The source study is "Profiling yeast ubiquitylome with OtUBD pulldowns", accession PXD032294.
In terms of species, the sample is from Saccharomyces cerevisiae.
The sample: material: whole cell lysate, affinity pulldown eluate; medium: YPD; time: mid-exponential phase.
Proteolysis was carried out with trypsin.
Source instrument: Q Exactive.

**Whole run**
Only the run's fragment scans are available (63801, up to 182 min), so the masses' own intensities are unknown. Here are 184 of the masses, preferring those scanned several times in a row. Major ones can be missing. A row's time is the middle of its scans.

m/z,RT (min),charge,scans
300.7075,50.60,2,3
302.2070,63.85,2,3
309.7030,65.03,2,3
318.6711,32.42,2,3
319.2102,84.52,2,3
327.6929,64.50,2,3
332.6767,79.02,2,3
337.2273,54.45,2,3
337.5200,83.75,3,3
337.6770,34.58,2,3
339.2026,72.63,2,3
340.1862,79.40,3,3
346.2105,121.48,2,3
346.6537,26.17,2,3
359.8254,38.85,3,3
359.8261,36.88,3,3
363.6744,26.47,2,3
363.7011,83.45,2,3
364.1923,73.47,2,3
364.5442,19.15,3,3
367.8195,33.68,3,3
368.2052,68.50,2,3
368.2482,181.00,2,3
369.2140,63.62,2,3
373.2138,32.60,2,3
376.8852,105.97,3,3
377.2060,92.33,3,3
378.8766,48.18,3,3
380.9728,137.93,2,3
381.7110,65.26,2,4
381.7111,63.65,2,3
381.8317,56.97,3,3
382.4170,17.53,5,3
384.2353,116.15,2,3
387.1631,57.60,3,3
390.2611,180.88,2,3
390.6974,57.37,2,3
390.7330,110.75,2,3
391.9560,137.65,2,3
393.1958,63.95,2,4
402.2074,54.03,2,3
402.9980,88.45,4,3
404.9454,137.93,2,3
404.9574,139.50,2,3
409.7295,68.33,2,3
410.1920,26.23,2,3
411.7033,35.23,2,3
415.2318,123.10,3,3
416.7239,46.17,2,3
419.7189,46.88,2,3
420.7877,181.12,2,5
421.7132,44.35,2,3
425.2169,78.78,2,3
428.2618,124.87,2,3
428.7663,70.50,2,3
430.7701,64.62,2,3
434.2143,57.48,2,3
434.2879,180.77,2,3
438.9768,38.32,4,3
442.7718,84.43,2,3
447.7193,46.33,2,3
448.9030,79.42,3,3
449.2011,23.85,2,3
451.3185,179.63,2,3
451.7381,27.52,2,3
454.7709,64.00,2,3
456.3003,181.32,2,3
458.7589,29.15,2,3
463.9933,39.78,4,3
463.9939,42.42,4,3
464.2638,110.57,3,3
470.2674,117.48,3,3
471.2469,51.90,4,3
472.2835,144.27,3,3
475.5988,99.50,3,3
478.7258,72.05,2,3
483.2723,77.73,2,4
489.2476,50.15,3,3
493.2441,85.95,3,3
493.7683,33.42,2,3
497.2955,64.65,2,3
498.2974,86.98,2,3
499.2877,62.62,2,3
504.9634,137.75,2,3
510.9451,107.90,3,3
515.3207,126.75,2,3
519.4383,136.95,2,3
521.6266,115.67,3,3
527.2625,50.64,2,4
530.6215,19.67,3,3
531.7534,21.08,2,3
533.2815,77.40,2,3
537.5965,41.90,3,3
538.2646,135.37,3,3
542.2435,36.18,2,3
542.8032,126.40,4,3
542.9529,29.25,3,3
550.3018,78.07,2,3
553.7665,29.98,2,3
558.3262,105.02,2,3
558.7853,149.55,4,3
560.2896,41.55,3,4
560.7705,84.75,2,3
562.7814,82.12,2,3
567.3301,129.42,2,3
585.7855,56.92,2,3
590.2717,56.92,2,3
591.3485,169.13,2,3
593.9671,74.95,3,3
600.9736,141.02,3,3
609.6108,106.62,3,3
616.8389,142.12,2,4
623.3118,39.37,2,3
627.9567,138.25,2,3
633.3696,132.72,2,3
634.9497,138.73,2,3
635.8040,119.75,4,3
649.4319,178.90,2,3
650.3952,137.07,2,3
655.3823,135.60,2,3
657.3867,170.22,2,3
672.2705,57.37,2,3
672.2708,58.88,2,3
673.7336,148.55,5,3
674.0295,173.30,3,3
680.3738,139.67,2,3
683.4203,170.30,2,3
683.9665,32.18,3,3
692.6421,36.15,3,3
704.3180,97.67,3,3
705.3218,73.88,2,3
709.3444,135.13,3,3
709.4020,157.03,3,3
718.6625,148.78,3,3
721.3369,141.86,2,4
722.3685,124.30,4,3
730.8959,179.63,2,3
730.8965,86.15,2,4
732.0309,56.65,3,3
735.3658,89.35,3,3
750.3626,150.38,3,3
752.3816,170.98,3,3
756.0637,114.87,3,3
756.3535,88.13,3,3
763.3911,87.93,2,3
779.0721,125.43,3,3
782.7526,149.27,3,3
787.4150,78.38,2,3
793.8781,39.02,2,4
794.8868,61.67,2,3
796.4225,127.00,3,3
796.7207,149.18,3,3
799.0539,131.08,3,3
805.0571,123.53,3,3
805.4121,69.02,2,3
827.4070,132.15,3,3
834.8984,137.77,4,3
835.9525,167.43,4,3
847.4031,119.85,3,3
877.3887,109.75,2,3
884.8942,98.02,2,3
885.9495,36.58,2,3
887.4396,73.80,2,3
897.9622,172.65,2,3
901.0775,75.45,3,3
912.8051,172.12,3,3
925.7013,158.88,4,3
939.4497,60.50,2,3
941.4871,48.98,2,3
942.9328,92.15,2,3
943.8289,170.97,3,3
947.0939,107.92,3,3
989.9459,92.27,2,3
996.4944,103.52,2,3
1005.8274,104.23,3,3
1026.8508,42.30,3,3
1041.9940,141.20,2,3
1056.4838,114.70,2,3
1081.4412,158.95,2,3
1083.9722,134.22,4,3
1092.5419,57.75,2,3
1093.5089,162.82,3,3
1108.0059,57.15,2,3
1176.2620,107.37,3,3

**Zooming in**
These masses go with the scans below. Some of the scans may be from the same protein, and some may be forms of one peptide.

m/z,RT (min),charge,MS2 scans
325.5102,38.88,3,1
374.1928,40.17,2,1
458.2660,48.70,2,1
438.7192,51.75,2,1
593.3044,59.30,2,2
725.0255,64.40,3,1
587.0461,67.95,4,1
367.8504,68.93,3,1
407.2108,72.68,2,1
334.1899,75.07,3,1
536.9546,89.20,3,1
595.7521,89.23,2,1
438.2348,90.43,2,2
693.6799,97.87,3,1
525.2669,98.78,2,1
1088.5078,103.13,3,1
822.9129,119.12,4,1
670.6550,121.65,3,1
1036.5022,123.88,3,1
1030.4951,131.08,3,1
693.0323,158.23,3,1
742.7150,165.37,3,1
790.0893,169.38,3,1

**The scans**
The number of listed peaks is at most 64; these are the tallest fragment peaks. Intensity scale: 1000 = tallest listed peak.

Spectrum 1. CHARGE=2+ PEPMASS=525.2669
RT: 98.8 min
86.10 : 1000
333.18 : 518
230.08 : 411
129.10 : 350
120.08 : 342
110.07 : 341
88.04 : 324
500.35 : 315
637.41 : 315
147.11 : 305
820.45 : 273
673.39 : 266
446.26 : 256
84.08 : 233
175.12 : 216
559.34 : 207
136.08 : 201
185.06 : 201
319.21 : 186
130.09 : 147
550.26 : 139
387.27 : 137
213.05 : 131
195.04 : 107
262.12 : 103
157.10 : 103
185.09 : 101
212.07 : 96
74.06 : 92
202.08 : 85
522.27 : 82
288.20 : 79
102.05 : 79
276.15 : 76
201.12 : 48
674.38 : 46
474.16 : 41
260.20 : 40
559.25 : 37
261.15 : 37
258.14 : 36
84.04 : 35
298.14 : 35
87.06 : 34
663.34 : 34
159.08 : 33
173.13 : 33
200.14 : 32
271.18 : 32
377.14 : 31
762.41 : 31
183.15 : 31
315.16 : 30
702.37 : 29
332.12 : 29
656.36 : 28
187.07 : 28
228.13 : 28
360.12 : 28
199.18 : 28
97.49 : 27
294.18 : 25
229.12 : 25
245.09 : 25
Best candidate: DNFNLLGEK
How sure: confident, 99%
Peak assignments: 84.04 Imm-E-H2O, 84.08 Imm-K-NH3, 86.10 Imm-L/I, 87.06 Imm-N, 88.04 a1, 102.05 Imm-E, 120.08 Imm-F, 129.10 y1-H2O, 130.09 y1-NH3, 147.11 y1, 159.08 int. GE-CO, 187.07 int. GE, 200.14 int. NL-CO, 202.08 a2, 212.07 b2-H2O, 213.05 b2-NH3, 228.13 int. NL, 230.08 b2, 258.14 y2-H2O, 262.12 int. NF, 276.15 y2, 315.16 y3-H2O, 333.18 y3, 360.12 b3-NH3, 377.14 b3, 446.26 y4, 474.16 b4-NH3, 559.34 y5, 656.36 y6-NH3, 673.39 y6, 820.45 y7

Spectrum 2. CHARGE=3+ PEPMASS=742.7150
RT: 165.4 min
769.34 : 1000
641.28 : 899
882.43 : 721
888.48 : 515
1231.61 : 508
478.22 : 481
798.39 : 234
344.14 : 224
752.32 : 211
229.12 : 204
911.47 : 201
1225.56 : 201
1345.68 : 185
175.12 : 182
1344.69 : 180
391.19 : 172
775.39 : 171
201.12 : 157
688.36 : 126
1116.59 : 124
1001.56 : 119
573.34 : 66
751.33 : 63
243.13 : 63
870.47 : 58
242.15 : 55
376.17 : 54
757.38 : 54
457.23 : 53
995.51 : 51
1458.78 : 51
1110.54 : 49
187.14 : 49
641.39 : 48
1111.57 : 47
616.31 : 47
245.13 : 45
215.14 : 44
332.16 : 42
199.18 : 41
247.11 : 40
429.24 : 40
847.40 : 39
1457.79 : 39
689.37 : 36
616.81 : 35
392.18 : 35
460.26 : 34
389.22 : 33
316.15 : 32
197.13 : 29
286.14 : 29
Best candidate: KPYALDSLLDDLLQYSSER
How sure: confident, 99%
Peak assignments: 175.12 y1, 201.12 int. SL, 229.12 int. LD, 242.15 int. LQ, 316.15 int. LDS, 332.16 int. PYA, 344.14 int. LDD, 376.17 y6-H2O²⁺, 389.22 b3, 391.19 y3, 460.26 b4, 478.22 y4, 573.34 b5, 616.31 b11²⁺, 641.28 y5, 688.36 b6, 751.33 y6-H2O, 752.32 y6-NH3, 757.38 b7-H2O, 769.34 y6, 775.39 b7, 870.47 b8-H2O, 882.43 y7, 888.48 b8, 995.51 y8, 1001.56 b9, 1110.54 y9, 1116.59 b10, 1225.56 y10, 1231.61 b11, 1344.69 b12, 1345.68 b12 M+1, 1457.79 b13

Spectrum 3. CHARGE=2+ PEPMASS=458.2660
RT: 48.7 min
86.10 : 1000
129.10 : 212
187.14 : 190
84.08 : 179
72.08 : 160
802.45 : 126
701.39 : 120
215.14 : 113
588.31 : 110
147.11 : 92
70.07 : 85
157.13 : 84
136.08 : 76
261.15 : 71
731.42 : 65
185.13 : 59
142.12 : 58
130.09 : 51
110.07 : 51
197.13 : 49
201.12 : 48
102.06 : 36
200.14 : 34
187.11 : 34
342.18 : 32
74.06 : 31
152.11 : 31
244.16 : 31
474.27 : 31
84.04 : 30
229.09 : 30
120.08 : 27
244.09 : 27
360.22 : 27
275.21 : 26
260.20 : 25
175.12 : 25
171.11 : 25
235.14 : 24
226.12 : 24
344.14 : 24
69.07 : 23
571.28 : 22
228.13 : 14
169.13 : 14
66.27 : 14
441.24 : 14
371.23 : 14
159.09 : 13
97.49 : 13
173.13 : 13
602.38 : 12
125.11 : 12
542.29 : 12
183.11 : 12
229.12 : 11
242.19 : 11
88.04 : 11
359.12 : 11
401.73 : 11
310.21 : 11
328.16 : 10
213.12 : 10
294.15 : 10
Best candidate: LTINNVNK
How sure: confident, 99%
Peak assignments: 72.08 Imm-V, 74.06 Imm-T, 84.08 Imm-K-NH3, 86.10 Imm-L/I, 129.10 y1-H2O, 130.09 y1-NH3, 147.11 y1, 187.14 a2, 197.13 b2-H2O, 200.14 int. IN-CO, 215.14 b2, 228.13 int. IN, 229.09 int. NN, 261.15 y2, 310.21 b3-H2O, 328.16 int. NNV, 342.18 int. INN, 360.22 y3, 441.24 int. INNV, 474.27 y4, 571.28 y5-NH3, 588.31 y5, 701.39 y6, 802.45 y7

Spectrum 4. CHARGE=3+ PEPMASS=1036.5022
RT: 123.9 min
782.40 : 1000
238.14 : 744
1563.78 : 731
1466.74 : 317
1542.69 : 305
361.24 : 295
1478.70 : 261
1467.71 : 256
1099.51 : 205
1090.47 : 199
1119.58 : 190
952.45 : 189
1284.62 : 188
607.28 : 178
Best candidate: HLM(+15.99)PQDLTFNAGSNPPSYQSSEDVITIK with an M+2 precursor
How sure: probable, 90%
Peak assignments: 361.24 y3, 607.28 b10²⁺, 782.40 y14²⁺, 952.45 b8, 1099.51 b9, 1119.58 y10, 1466.74 y13, 1478.70 b14-CH4SO, 1542.69 b14, 1563.78 y14

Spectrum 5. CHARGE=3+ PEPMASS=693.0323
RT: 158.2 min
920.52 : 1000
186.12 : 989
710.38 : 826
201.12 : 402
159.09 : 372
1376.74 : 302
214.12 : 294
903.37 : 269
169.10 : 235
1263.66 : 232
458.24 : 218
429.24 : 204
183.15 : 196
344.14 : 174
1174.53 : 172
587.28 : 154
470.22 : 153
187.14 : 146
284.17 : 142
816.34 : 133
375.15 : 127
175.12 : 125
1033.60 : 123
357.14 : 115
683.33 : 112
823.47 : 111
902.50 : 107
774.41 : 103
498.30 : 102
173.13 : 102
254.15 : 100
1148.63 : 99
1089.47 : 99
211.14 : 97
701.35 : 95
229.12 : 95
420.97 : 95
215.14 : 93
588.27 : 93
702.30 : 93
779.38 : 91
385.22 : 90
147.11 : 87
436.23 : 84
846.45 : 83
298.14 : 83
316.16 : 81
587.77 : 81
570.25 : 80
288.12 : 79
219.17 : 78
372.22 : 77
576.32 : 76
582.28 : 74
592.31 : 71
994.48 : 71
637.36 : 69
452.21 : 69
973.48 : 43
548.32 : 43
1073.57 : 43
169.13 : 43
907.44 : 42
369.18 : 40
Best candidate: NVTADSILDDLPLPDLTHK
How sure: confident, 99%
Peak assignments: 147.11 y1, 173.13 int. VT-CO, 183.15 int. LP-CO, 186.12 a2, 187.14 int. LT-CO, 201.12 int. VT, 211.14 int. LP, 214.12 b2, 215.14 int. LT, 229.12 int. LD, 284.17 y2, 288.12 int. TAD, 298.14 b3-NH3, 344.14 int. LDD, 369.18 b4-NH3, 375.15 int. TADS, 385.22 y3, 498.30 y4, 570.25 b6-H2O, 588.27 b6, 683.33 b7-H2O, 701.35 b7, 710.38 y6, 823.47 y7, 846.45 y15²⁺, 902.50 y8-H2O, 920.52 y8, 1033.60 y9, 1148.63 y10, 1263.66 y11, 1376.74 y12
Probably mixed in: FPAFIWQTWSNDEGPER (3+, m/z 693.99): 175.12 y1, 316.16 b3, 458.24 y4, 576.32 b5, 587.28 y5, 702.30 y6

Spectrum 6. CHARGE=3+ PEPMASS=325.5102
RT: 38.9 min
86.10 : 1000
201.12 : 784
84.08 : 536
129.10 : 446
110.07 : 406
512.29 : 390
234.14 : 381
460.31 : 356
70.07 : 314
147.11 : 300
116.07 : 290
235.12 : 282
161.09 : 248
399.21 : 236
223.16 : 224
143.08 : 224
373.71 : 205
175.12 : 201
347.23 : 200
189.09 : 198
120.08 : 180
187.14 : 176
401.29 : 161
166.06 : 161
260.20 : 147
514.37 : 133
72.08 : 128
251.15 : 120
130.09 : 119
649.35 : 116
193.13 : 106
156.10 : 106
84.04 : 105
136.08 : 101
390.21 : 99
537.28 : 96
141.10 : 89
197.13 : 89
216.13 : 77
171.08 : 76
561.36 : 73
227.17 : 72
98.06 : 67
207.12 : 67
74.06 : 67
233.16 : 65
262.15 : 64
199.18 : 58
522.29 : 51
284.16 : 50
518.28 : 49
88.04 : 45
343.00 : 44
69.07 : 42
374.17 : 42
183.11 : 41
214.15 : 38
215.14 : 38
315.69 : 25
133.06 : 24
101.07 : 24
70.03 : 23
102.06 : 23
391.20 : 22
Best candidate: DIPHIHSR
How sure: confident, 99%
Peak assignments: 70.07 Imm-P, 86.10 Imm-L/I, 88.04 a1, 110.07 Imm-H, 175.12 y1, 201.12 a2, 262.15 y2, 373.71 y6²⁺, 399.21 y3, 512.29 y4, 649.35 y5

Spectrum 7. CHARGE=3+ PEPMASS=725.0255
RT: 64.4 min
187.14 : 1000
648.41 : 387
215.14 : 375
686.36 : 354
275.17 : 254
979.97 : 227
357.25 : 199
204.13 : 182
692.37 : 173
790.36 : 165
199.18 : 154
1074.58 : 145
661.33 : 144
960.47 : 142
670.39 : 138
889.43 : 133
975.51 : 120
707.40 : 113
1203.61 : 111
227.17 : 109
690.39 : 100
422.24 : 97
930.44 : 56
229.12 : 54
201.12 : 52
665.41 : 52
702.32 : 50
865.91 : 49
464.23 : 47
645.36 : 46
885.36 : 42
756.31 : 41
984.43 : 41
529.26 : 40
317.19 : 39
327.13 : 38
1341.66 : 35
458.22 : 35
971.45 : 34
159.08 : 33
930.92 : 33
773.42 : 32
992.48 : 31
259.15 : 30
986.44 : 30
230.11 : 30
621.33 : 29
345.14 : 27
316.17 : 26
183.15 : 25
Best candidate: TIVESSSEHEVTTQSSNPIK
How sure: probable, 90%
Peak assignments: 187.14 a2, 201.12 int. VT, 215.14 b2, 229.12 int. VE, 230.11 int. TQ, 357.25 y3, 645.36 y6, 773.42 y7, 865.91 y16²⁺, 930.44 y17²⁺, 971.45 y18-NH3²⁺, 975.51 y9, 979.97 y18²⁺, 1074.58 y10, 1203.61 y11

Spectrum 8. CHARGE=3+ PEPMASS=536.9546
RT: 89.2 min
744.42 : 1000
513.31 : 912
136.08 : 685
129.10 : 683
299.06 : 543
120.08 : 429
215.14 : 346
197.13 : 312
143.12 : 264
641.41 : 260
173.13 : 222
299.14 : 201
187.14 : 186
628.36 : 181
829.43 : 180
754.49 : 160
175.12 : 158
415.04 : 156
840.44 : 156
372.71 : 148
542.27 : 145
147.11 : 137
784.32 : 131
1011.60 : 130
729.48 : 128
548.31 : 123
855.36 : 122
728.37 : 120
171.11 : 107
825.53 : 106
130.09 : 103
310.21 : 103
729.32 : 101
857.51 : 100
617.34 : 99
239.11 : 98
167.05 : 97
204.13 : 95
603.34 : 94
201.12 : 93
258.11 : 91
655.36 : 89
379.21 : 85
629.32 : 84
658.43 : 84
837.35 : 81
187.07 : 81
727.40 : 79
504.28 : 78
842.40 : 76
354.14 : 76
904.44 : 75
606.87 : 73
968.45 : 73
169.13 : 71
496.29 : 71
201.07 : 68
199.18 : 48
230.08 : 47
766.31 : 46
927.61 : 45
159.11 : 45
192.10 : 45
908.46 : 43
Best candidate: HTDPFGEALKPIQR
How sure: confident, 99%
Peak assignments: 120.08 Imm-F, 175.12 y1, 239.11 b2, 258.11 int. GEA, 354.14 b3, 513.31 y4, 628.36 y11²⁺, 641.41 y5, 727.40 y13-H2O²⁺, 754.49 y6, 766.31 b7-H2O, 784.32 b7, 825.53 y7, 837.35 b8-H2O, 855.36 b8, 968.45 b9, 1011.60 y9

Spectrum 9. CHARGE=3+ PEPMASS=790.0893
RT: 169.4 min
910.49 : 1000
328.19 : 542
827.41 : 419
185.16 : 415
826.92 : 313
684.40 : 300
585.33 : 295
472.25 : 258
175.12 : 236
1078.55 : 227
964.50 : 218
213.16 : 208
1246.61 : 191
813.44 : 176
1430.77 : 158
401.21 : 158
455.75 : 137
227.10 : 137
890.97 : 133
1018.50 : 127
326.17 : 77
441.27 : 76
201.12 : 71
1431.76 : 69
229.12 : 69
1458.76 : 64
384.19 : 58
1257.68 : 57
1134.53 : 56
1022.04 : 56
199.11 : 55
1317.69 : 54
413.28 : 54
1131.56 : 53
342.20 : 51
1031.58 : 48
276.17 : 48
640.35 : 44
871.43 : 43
Best candidate: VLDLFKPFESFLPEVIAPER with a sodium ion in place of a proton (+21.982 Da) (unlocalised)
How sure: probable, 90%
Peak assignments: 175.12 y1, 185.16 a2, 199.11 int. PE-CO, 201.12 int. LD-CO, 213.16 b2, 227.10 int. PE, 229.12 int. LD, 276.17 int. FK, 326.17 int. PEV, 328.19 b3, 342.20 int. LDL, 384.19 y3-NH3, 401.21 y3, 413.28 a4, 441.27 b4, 455.75 y8²⁺, 472.25 y4, 585.33 y5, 684.40 y6, 813.44 y7, 826.92 y14²⁺, 827.41 y14²⁺ M+1, 890.97 y15²⁺, 910.49 y8, 964.50 y16²⁺, 1078.55 y18²⁺, 1257.68 y11, 1430.77 a12, 1458.76 b12

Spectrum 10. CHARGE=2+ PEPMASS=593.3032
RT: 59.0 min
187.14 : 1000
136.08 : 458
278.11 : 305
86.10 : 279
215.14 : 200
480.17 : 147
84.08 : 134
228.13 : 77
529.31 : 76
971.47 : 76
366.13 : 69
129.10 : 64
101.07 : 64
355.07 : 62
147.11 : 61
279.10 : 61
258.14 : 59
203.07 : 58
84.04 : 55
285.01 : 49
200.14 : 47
Best candidate: none found

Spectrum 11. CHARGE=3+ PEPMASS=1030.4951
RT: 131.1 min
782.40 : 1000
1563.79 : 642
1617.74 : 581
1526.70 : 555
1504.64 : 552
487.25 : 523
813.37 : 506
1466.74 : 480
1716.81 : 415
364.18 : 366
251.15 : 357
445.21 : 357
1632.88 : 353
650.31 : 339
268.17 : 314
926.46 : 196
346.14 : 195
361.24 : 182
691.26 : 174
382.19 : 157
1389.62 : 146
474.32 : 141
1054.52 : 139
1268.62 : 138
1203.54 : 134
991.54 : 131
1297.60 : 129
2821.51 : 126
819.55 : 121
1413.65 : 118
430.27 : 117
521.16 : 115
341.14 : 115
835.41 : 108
Best candidate: HLMPQDLTFNAGSNPPSYQSSEDVITIK
How sure: probable, 90%
Peak assignments: 251.15 b2, 361.24 y3, 364.18 b3-H2O, 382.19 b3, 445.21 int. PPSY, 474.32 y4, 782.40 y14²⁺, 835.41 b7, 991.54 y9, 1268.62 b11, 1466.74 y13, 1526.70 b14, 1563.79 y14

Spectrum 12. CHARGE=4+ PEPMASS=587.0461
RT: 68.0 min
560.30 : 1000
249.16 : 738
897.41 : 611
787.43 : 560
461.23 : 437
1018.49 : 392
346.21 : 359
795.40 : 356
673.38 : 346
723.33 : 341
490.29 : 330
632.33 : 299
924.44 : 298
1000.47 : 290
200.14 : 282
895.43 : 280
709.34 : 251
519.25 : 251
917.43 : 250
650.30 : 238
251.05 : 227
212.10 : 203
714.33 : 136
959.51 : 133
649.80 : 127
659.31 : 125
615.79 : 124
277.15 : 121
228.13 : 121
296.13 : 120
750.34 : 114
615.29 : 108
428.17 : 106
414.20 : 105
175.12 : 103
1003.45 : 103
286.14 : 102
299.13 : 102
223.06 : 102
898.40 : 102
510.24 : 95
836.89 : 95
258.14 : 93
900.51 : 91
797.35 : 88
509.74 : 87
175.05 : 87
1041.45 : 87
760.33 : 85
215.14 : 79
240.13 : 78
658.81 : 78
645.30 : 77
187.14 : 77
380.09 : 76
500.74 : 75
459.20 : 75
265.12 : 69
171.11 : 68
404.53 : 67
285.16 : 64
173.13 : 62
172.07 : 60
Best candidate: SAHYLHHATPNSEINIVDAQK
How sure: confident, 99%
Peak assignments: 200.14 int. IN-CO, 212.10 int. PN, 228.13 int. IN, 249.16 int. YL-CO, 258.14 y2-NH3, 277.15 int. YL, 286.14 int. VDA, 296.13 b3, 299.13 int. PNS, 346.21 y3, 428.17 int. PNSE, 459.20 b4, 461.23 y4, 500.74 b9-H2O²⁺, 509.74 b9²⁺, 560.30 y5, 615.29 b11²⁺, 615.79 b11²⁺ M+1, 649.80 b12-H2O²⁺, 650.30 b12-NH3²⁺, 658.81 b12²⁺, 673.38 y6, 709.34 b6, 714.33 b13-H2O²⁺, 723.33 b13²⁺, 787.43 y7, 836.89 b15²⁺, 900.51 y8, 917.43 b8, 1018.49 b9

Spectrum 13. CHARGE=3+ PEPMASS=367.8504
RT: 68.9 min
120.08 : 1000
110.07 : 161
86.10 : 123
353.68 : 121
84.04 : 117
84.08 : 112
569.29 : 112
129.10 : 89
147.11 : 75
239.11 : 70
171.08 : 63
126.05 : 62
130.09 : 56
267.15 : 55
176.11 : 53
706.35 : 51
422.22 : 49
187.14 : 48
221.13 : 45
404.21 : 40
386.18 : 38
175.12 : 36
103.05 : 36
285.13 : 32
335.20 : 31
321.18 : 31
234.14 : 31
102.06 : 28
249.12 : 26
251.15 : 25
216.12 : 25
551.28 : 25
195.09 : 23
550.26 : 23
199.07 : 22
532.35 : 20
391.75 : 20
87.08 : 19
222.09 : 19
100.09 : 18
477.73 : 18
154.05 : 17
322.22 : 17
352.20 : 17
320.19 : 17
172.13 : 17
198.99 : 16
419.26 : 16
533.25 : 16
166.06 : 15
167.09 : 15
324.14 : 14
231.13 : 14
Best candidate: FFTHFTSSK
How sure: confident, 99%
Peak assignments: 84.08 Imm-K-NH3, 110.07 Imm-H, 120.08 Imm-F, 129.10 y1-H2O, 130.09 y1-NH3, 147.11 y1, 221.13 int. FT-CO, 234.14 y2, 239.11 int. TH, 249.12 int. FT, 267.15 a2, 285.13 int. HF, 321.18 y3, 353.68 y6²⁺, 386.18 int. FTH, 404.21 y7²⁺, 422.22 y4, 477.73 y8²⁺, 533.25 b4, 551.28 y5-H2O, 569.29 y5, 706.35 y6

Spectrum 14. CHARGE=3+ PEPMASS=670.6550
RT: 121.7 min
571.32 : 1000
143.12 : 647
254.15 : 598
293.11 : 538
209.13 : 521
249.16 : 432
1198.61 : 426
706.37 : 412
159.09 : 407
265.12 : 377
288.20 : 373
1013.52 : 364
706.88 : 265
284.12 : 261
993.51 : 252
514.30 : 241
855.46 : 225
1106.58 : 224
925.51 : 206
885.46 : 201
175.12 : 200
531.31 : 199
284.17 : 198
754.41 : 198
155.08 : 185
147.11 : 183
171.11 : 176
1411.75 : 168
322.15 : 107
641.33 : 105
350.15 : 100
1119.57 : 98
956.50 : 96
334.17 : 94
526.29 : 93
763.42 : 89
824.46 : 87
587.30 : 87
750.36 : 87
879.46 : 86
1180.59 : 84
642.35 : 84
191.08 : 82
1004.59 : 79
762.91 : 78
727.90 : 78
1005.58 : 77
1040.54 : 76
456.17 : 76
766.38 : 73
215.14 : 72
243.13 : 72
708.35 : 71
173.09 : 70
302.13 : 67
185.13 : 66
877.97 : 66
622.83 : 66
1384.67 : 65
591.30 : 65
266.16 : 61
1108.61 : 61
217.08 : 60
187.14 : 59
Best candidate: GIYEYWGQGTTLDELHK
How sure: confident, 99%
Peak assignments: 143.12 a2, 147.11 y1, 159.09 Imm-W, 171.11 b2, 266.16 y2-H2O, 284.17 y2, 334.17 b3, 456.17 int. YEY, 526.29 y4, 641.33 y5, 754.41 y6, 855.46 y7, 956.50 y8, 1013.52 y9, 1180.59 y11-H2O, 1198.61 y11, 1384.67 y12

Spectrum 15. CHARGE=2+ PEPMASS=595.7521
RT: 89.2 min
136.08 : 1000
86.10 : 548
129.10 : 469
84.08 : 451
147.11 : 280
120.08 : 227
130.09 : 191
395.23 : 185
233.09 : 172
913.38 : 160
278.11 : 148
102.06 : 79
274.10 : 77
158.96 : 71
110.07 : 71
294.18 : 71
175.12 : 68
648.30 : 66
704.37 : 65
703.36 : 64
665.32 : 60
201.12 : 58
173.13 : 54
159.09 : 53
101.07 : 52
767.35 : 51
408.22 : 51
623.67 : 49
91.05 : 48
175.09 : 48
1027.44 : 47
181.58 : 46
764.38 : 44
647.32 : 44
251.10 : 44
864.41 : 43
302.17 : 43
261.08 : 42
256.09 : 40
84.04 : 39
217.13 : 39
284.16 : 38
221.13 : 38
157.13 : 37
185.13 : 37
Best candidate: YNC(+45.99)VQEFNK
How sure: confident, 98%
Peak assignments: 84.04 Imm-E-H2O, 84.08 Imm-K-NH3, 101.07 Imm-Q, 102.06 Imm-E, 120.08 Imm-F, 129.10 y1-H2O, 130.09 y1-NH3, 136.08 Imm-Y, 147.11 y1, 261.08 b2-NH3, 278.11 b2, 408.22 y3, 647.32 y5-H2O, 648.30 y5-NH3, 665.32 y5, 764.38 y6, 913.38 y7, 1027.44 y8

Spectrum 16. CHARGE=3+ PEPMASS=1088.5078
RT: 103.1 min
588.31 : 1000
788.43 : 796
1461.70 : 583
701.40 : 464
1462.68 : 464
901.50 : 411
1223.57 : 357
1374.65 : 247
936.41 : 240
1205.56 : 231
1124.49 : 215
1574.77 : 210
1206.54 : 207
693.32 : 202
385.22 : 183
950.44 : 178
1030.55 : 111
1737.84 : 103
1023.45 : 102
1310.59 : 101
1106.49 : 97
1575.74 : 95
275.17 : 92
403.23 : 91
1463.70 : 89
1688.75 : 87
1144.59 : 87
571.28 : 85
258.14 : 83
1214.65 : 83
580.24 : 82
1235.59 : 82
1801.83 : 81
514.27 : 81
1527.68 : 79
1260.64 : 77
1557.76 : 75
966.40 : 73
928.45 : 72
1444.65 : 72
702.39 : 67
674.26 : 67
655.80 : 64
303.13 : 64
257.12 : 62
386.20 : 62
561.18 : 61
Best candidate: VNNDHINESTVSSQYLSDDNELSLGQQQK with an M+1 precursor
How sure: probable, 90%
Peak assignments: 257.12 int. QQ, 258.14 y2-NH3, 275.17 y2, 303.13 int. SSQ, 385.22 y3-H2O, 386.20 y3-NH3, 403.23 y3, 514.27 y4-NH3, 571.28 y5-NH3, 580.24 b5, 588.31 y5, 655.80 b12²⁺, 693.32 b6, 701.40 y6, 788.43 y7, 901.50 y8, 936.41 b8, 1023.45 b9, 1030.55 y9, 1106.49 b10-H2O, 1124.49 b10, 1144.59 y10, 1205.56 b11-H2O, 1206.54 b11-NH3, 1223.57 b11, 1310.59 b12, 1374.65 y12, 1444.65 y13-NH3, 1461.70 y13, 1557.76 y14-NH3, 1574.77 y14, 1688.75 b15, 1737.84 y15, 1801.83 b16

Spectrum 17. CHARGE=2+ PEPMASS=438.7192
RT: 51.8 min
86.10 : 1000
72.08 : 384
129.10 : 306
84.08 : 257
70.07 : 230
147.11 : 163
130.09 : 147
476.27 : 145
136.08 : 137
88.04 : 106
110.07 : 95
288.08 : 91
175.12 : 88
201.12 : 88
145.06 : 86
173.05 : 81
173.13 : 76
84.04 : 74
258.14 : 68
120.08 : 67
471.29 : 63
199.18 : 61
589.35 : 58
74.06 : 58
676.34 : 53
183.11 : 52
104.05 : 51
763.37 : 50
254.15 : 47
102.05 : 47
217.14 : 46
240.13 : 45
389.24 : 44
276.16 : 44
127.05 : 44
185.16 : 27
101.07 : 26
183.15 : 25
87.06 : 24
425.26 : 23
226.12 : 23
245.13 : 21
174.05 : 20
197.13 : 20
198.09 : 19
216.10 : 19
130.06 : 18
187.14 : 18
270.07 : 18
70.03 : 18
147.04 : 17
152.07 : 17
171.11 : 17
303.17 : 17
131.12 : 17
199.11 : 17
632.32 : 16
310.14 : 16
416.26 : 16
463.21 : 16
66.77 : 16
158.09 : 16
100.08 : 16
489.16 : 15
Best candidate: DGDLSLEK
How sure: confident, 99%
Peak assignments: 84.04 Imm-E-H2O, 84.08 Imm-K-NH3, 86.10 Imm-L/I, 88.04 a1, 102.05 Imm-E, 129.10 y1-H2O, 130.09 y1-NH3, 145.06 a2, 147.11 y1, 173.05 b2, 173.13 int. LS-CO, 183.11 int. LS-H2O, 201.12 int. LS, 258.14 y2-H2O, 270.07 b3-H2O, 276.16 y2, 288.08 b3, 389.24 y3, 476.27 y4, 589.35 y5

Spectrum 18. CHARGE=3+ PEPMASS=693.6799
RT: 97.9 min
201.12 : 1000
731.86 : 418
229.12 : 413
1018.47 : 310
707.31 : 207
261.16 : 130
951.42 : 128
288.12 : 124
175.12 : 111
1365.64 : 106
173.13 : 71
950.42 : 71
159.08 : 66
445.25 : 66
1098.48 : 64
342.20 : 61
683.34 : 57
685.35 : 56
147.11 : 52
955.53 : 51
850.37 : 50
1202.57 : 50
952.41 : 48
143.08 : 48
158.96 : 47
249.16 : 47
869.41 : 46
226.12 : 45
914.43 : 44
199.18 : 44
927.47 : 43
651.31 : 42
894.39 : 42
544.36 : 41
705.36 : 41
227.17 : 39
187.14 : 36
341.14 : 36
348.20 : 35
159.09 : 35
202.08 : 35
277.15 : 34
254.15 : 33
Best candidate: DILSSTPPLHPSEVTEDNK
How sure: probable, 90%
Peak assignments: 147.11 y1, 199.18 int. IL-CO, 201.12 a2, 227.17 int. IL, 229.12 b2, 261.16 y2, 342.20 b3, 445.25 int. PPLH, 683.34 y12²⁺, 731.86 y13²⁺, 869.41 y16²⁺, 1018.47 y9, 1365.64 y12

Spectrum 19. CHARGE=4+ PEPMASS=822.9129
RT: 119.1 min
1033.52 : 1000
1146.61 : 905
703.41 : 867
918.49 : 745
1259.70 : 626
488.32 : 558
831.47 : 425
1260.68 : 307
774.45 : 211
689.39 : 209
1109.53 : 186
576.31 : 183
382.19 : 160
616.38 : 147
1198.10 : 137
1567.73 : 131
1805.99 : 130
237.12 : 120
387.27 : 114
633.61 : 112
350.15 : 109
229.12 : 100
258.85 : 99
Best candidate: ESKPTHTIDSNDELPDHLLIDSGASQTLVR
How sure: probable, 90%
Peak assignments: 350.15 int. PDH, 382.19 b7-H2O²⁺, 387.27 y3, 488.32 y4, 576.31 int. PDHLL, 616.38 y5, 689.39 int. PDHLLI, 703.41 y6, 774.45 y7, 831.47 y8, 918.49 y9, 1033.52 y10, 1146.61 y11, 1198.10 y22²⁺, 1259.70 y12, 1567.73 b14

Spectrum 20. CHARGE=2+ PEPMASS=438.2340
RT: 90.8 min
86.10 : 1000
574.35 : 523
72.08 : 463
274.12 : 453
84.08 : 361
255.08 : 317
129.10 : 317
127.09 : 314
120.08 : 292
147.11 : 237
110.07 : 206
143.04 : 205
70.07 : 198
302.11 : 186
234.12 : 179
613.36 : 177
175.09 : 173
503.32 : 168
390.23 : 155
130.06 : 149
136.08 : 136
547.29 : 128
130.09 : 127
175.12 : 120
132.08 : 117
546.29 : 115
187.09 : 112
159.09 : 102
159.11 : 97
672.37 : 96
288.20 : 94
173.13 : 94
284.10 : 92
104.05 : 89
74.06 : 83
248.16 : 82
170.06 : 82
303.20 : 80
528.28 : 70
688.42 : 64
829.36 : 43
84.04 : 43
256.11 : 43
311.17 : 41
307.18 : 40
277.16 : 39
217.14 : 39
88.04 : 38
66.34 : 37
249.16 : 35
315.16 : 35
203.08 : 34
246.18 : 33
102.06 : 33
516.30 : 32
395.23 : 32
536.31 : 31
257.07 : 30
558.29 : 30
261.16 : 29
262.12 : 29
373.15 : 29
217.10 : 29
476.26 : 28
Best candidate: DWALSGVK
How sure: confident, 99%
Peak assignments: 72.08 Imm-V, 84.08 Imm-K-NH3, 86.10 Imm-L/I, 88.04 a1, 129.10 y1-H2O, 130.09 y1-NH3, 147.11 y1, 159.09 Imm-W, 246.18 y2, 274.12 a2, 284.10 b2-H2O, 302.11 b2, 303.20 y3, 373.15 b3, 390.23 y4, 503.32 y5, 574.35 y6

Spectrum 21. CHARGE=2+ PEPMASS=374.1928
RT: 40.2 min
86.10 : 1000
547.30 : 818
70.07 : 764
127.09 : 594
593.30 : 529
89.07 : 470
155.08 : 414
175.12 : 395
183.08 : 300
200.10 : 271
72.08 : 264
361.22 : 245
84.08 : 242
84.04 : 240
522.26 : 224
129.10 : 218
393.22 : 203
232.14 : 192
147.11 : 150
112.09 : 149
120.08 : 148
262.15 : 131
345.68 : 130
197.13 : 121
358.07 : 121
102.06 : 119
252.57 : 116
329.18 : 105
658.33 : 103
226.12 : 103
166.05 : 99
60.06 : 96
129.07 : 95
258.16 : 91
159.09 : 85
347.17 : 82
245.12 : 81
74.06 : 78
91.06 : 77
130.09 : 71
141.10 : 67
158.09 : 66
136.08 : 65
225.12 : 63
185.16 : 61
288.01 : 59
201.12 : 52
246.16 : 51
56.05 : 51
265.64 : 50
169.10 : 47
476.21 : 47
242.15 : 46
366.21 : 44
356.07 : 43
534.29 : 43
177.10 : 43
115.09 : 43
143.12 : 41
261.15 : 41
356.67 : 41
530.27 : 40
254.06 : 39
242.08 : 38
Best candidate: GPAEFAR
How sure: confident, 99%
Peak assignments: 70.07 Imm-P, 84.04 Imm-E-H2O, 102.06 Imm-E, 112.09 Imm-R-NH3, 120.08 Imm-F, 127.09 a2, 155.08 b2, 158.09 y1-NH3, 175.12 y1, 226.12 b3, 246.16 y2, 345.68 y6²⁺, 393.22 y3, 522.26 y4, 593.30 y5

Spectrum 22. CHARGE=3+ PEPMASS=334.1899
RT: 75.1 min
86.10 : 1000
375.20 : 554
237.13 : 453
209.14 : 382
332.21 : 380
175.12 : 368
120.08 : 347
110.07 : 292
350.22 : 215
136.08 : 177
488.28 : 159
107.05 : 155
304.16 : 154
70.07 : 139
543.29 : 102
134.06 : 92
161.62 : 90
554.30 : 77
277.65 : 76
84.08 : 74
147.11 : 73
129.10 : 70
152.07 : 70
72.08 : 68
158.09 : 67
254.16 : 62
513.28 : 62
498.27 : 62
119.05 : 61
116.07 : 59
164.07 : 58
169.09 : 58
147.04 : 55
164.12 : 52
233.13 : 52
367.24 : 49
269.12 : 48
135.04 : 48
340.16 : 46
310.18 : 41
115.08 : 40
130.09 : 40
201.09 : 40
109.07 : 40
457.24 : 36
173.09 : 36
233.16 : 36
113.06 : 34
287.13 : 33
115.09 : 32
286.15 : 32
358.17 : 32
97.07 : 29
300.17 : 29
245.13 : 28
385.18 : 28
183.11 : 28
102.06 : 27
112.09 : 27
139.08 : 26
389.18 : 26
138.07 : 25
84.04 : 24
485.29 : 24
Best candidate: RINELNNK
How sure: likely, 75%
Other possibilities: another sequence or form - unlikely, 25%
Peak assignments: 84.04 Imm-E-H2O, 84.08 Imm-K-NH3, 86.10 Imm-L/I, 102.06 Imm-E, 112.09 Imm-R-NH3, 129.10 y1-H2O, 130.09 y1-NH3, 147.11 y1, 300.17 y5-H2O²⁺, 358.17 y3-NH3, 375.20 y3, 485.29 a4, 488.28 y4, 513.28 b4

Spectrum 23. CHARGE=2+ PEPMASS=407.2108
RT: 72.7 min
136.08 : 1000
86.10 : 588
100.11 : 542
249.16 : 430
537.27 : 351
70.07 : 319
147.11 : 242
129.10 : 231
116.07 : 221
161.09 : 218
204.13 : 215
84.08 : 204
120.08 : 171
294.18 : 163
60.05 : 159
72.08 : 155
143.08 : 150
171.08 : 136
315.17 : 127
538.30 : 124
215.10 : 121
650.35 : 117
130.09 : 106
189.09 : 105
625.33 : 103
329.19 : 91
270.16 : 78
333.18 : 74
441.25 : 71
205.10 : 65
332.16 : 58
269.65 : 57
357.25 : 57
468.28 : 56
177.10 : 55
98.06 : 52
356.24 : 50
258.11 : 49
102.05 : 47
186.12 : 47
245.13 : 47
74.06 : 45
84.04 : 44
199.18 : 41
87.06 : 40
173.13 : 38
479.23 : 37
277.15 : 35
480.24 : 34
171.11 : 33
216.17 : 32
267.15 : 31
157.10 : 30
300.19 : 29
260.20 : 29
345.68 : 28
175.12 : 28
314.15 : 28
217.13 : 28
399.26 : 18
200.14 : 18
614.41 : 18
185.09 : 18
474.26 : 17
Best candidate: YLGFEGK
How sure: confident, 99%
Peak assignments: 84.04 Imm-E-H2O, 84.08 Imm-K-NH3, 86.10 Imm-L/I, 102.05 Imm-E, 120.08 Imm-F, 129.10 y1-H2O, 130.09 y1-NH3, 136.08 Imm-Y, 147.11 y1, 171.11 int. LG, 177.10 int. GF-CO, 186.12 y2-H2O, 204.13 y2, 205.10 int. GF, 249.16 a2, 277.15 b2, 315.17 y3-H2O, 333.18 y3, 480.24 y4, 537.27 y5, 650.35 y6

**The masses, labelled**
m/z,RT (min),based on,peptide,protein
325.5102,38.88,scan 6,DIPHIHSR,TY2B-GR1 (or a close relative)
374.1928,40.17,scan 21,GPAEFAR,PYC1
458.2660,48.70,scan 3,LTINNVNK,TY2B-GR1 (or a close relative)
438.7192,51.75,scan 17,DGDLSLEK,OSH2
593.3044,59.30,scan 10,no label,-
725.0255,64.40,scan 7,TIVESSSEHEVTTQSSNPIK,GAA1
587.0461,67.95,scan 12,SAHYLHHATPNSEINIVDAQK,TY2B-GR1 (or a close relative)
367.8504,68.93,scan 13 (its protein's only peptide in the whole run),FFTHFTSSK,SIT1 (rests on one peptide)
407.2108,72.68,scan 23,YLGFEGK,TRM11
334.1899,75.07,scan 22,RINELNNK (uncertain),"STE18, if the peptide is right"
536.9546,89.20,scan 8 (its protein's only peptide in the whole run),HTDPFGEALKPIQR,FAD1 (rests on one peptide)
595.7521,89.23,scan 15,YNC(+45.99)VQEFNK,TRM11
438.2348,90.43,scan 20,DWALSGVK,GAA1
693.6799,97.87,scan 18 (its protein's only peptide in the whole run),DILSSTPPLHPSEVTEDNK,VPS62 (rests on one peptide)
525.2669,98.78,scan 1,DNFNLLGEK,PYC1
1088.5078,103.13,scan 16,VNNDHINESTVSSQYLSDDNELSLGQQQK with an M+1 precursor,-
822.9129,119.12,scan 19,ESKPTHTIDSNDELPDHLLIDSGASQTLVR,TY2B-GR1 (or a close relative)
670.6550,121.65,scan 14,GIYEYWGQGTTLDELHK,TRM11
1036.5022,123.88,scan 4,HLM(+15.99)PQDLTFNAGSNPPSYQSSEDVITIK with an M+2 precursor,RPB7
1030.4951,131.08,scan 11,HLMPQDLTFNAGSNPPSYQSSEDVITIK,RPB7
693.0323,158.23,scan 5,NVTADSILDDLPLPDLTHK,TY2B-GR1 (or a close relative)
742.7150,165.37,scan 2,KPYALDSLLDDLLQYSSER,TRM11
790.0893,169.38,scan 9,"VLDLFKPFESFLPEVIAPER and a sodium ion in place of a proton (+21.982 Da), position not fixed by the fragments",SEC61

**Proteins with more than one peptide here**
- Scans 1 and 21: 2 peptides of Pyruvate carboxylase 1 (PYC1, P11154). These scans cover residues 11-19 and 543-549 of its 1178 residues.
- Scans 2, 14, 15 and 23: 4 peptides of tRNA (guanine(10)-N(2))-methyltransferase (TRM11, Q12463). These scans cover residues 65-81, 126-132, 335-353 and 386-394 of its 433 residues.
- Scans 3, 5, 6, 12 and 19: 5 peptides of Transposon Ty2-GR1 Gag-Pol polyprotein (TY2B-GR1, Q12337). These scans cover residues 437-487, 575-582, 1136-1154 and 1165-1172 of its 1770 residues. Each could also come from a close relative.
- Scans 7 and 20: 2 peptides of GPI transamidase component GAA1 (GAA1, P39012). These scans cover residues 280-287 and 487-506 of its 614 residues.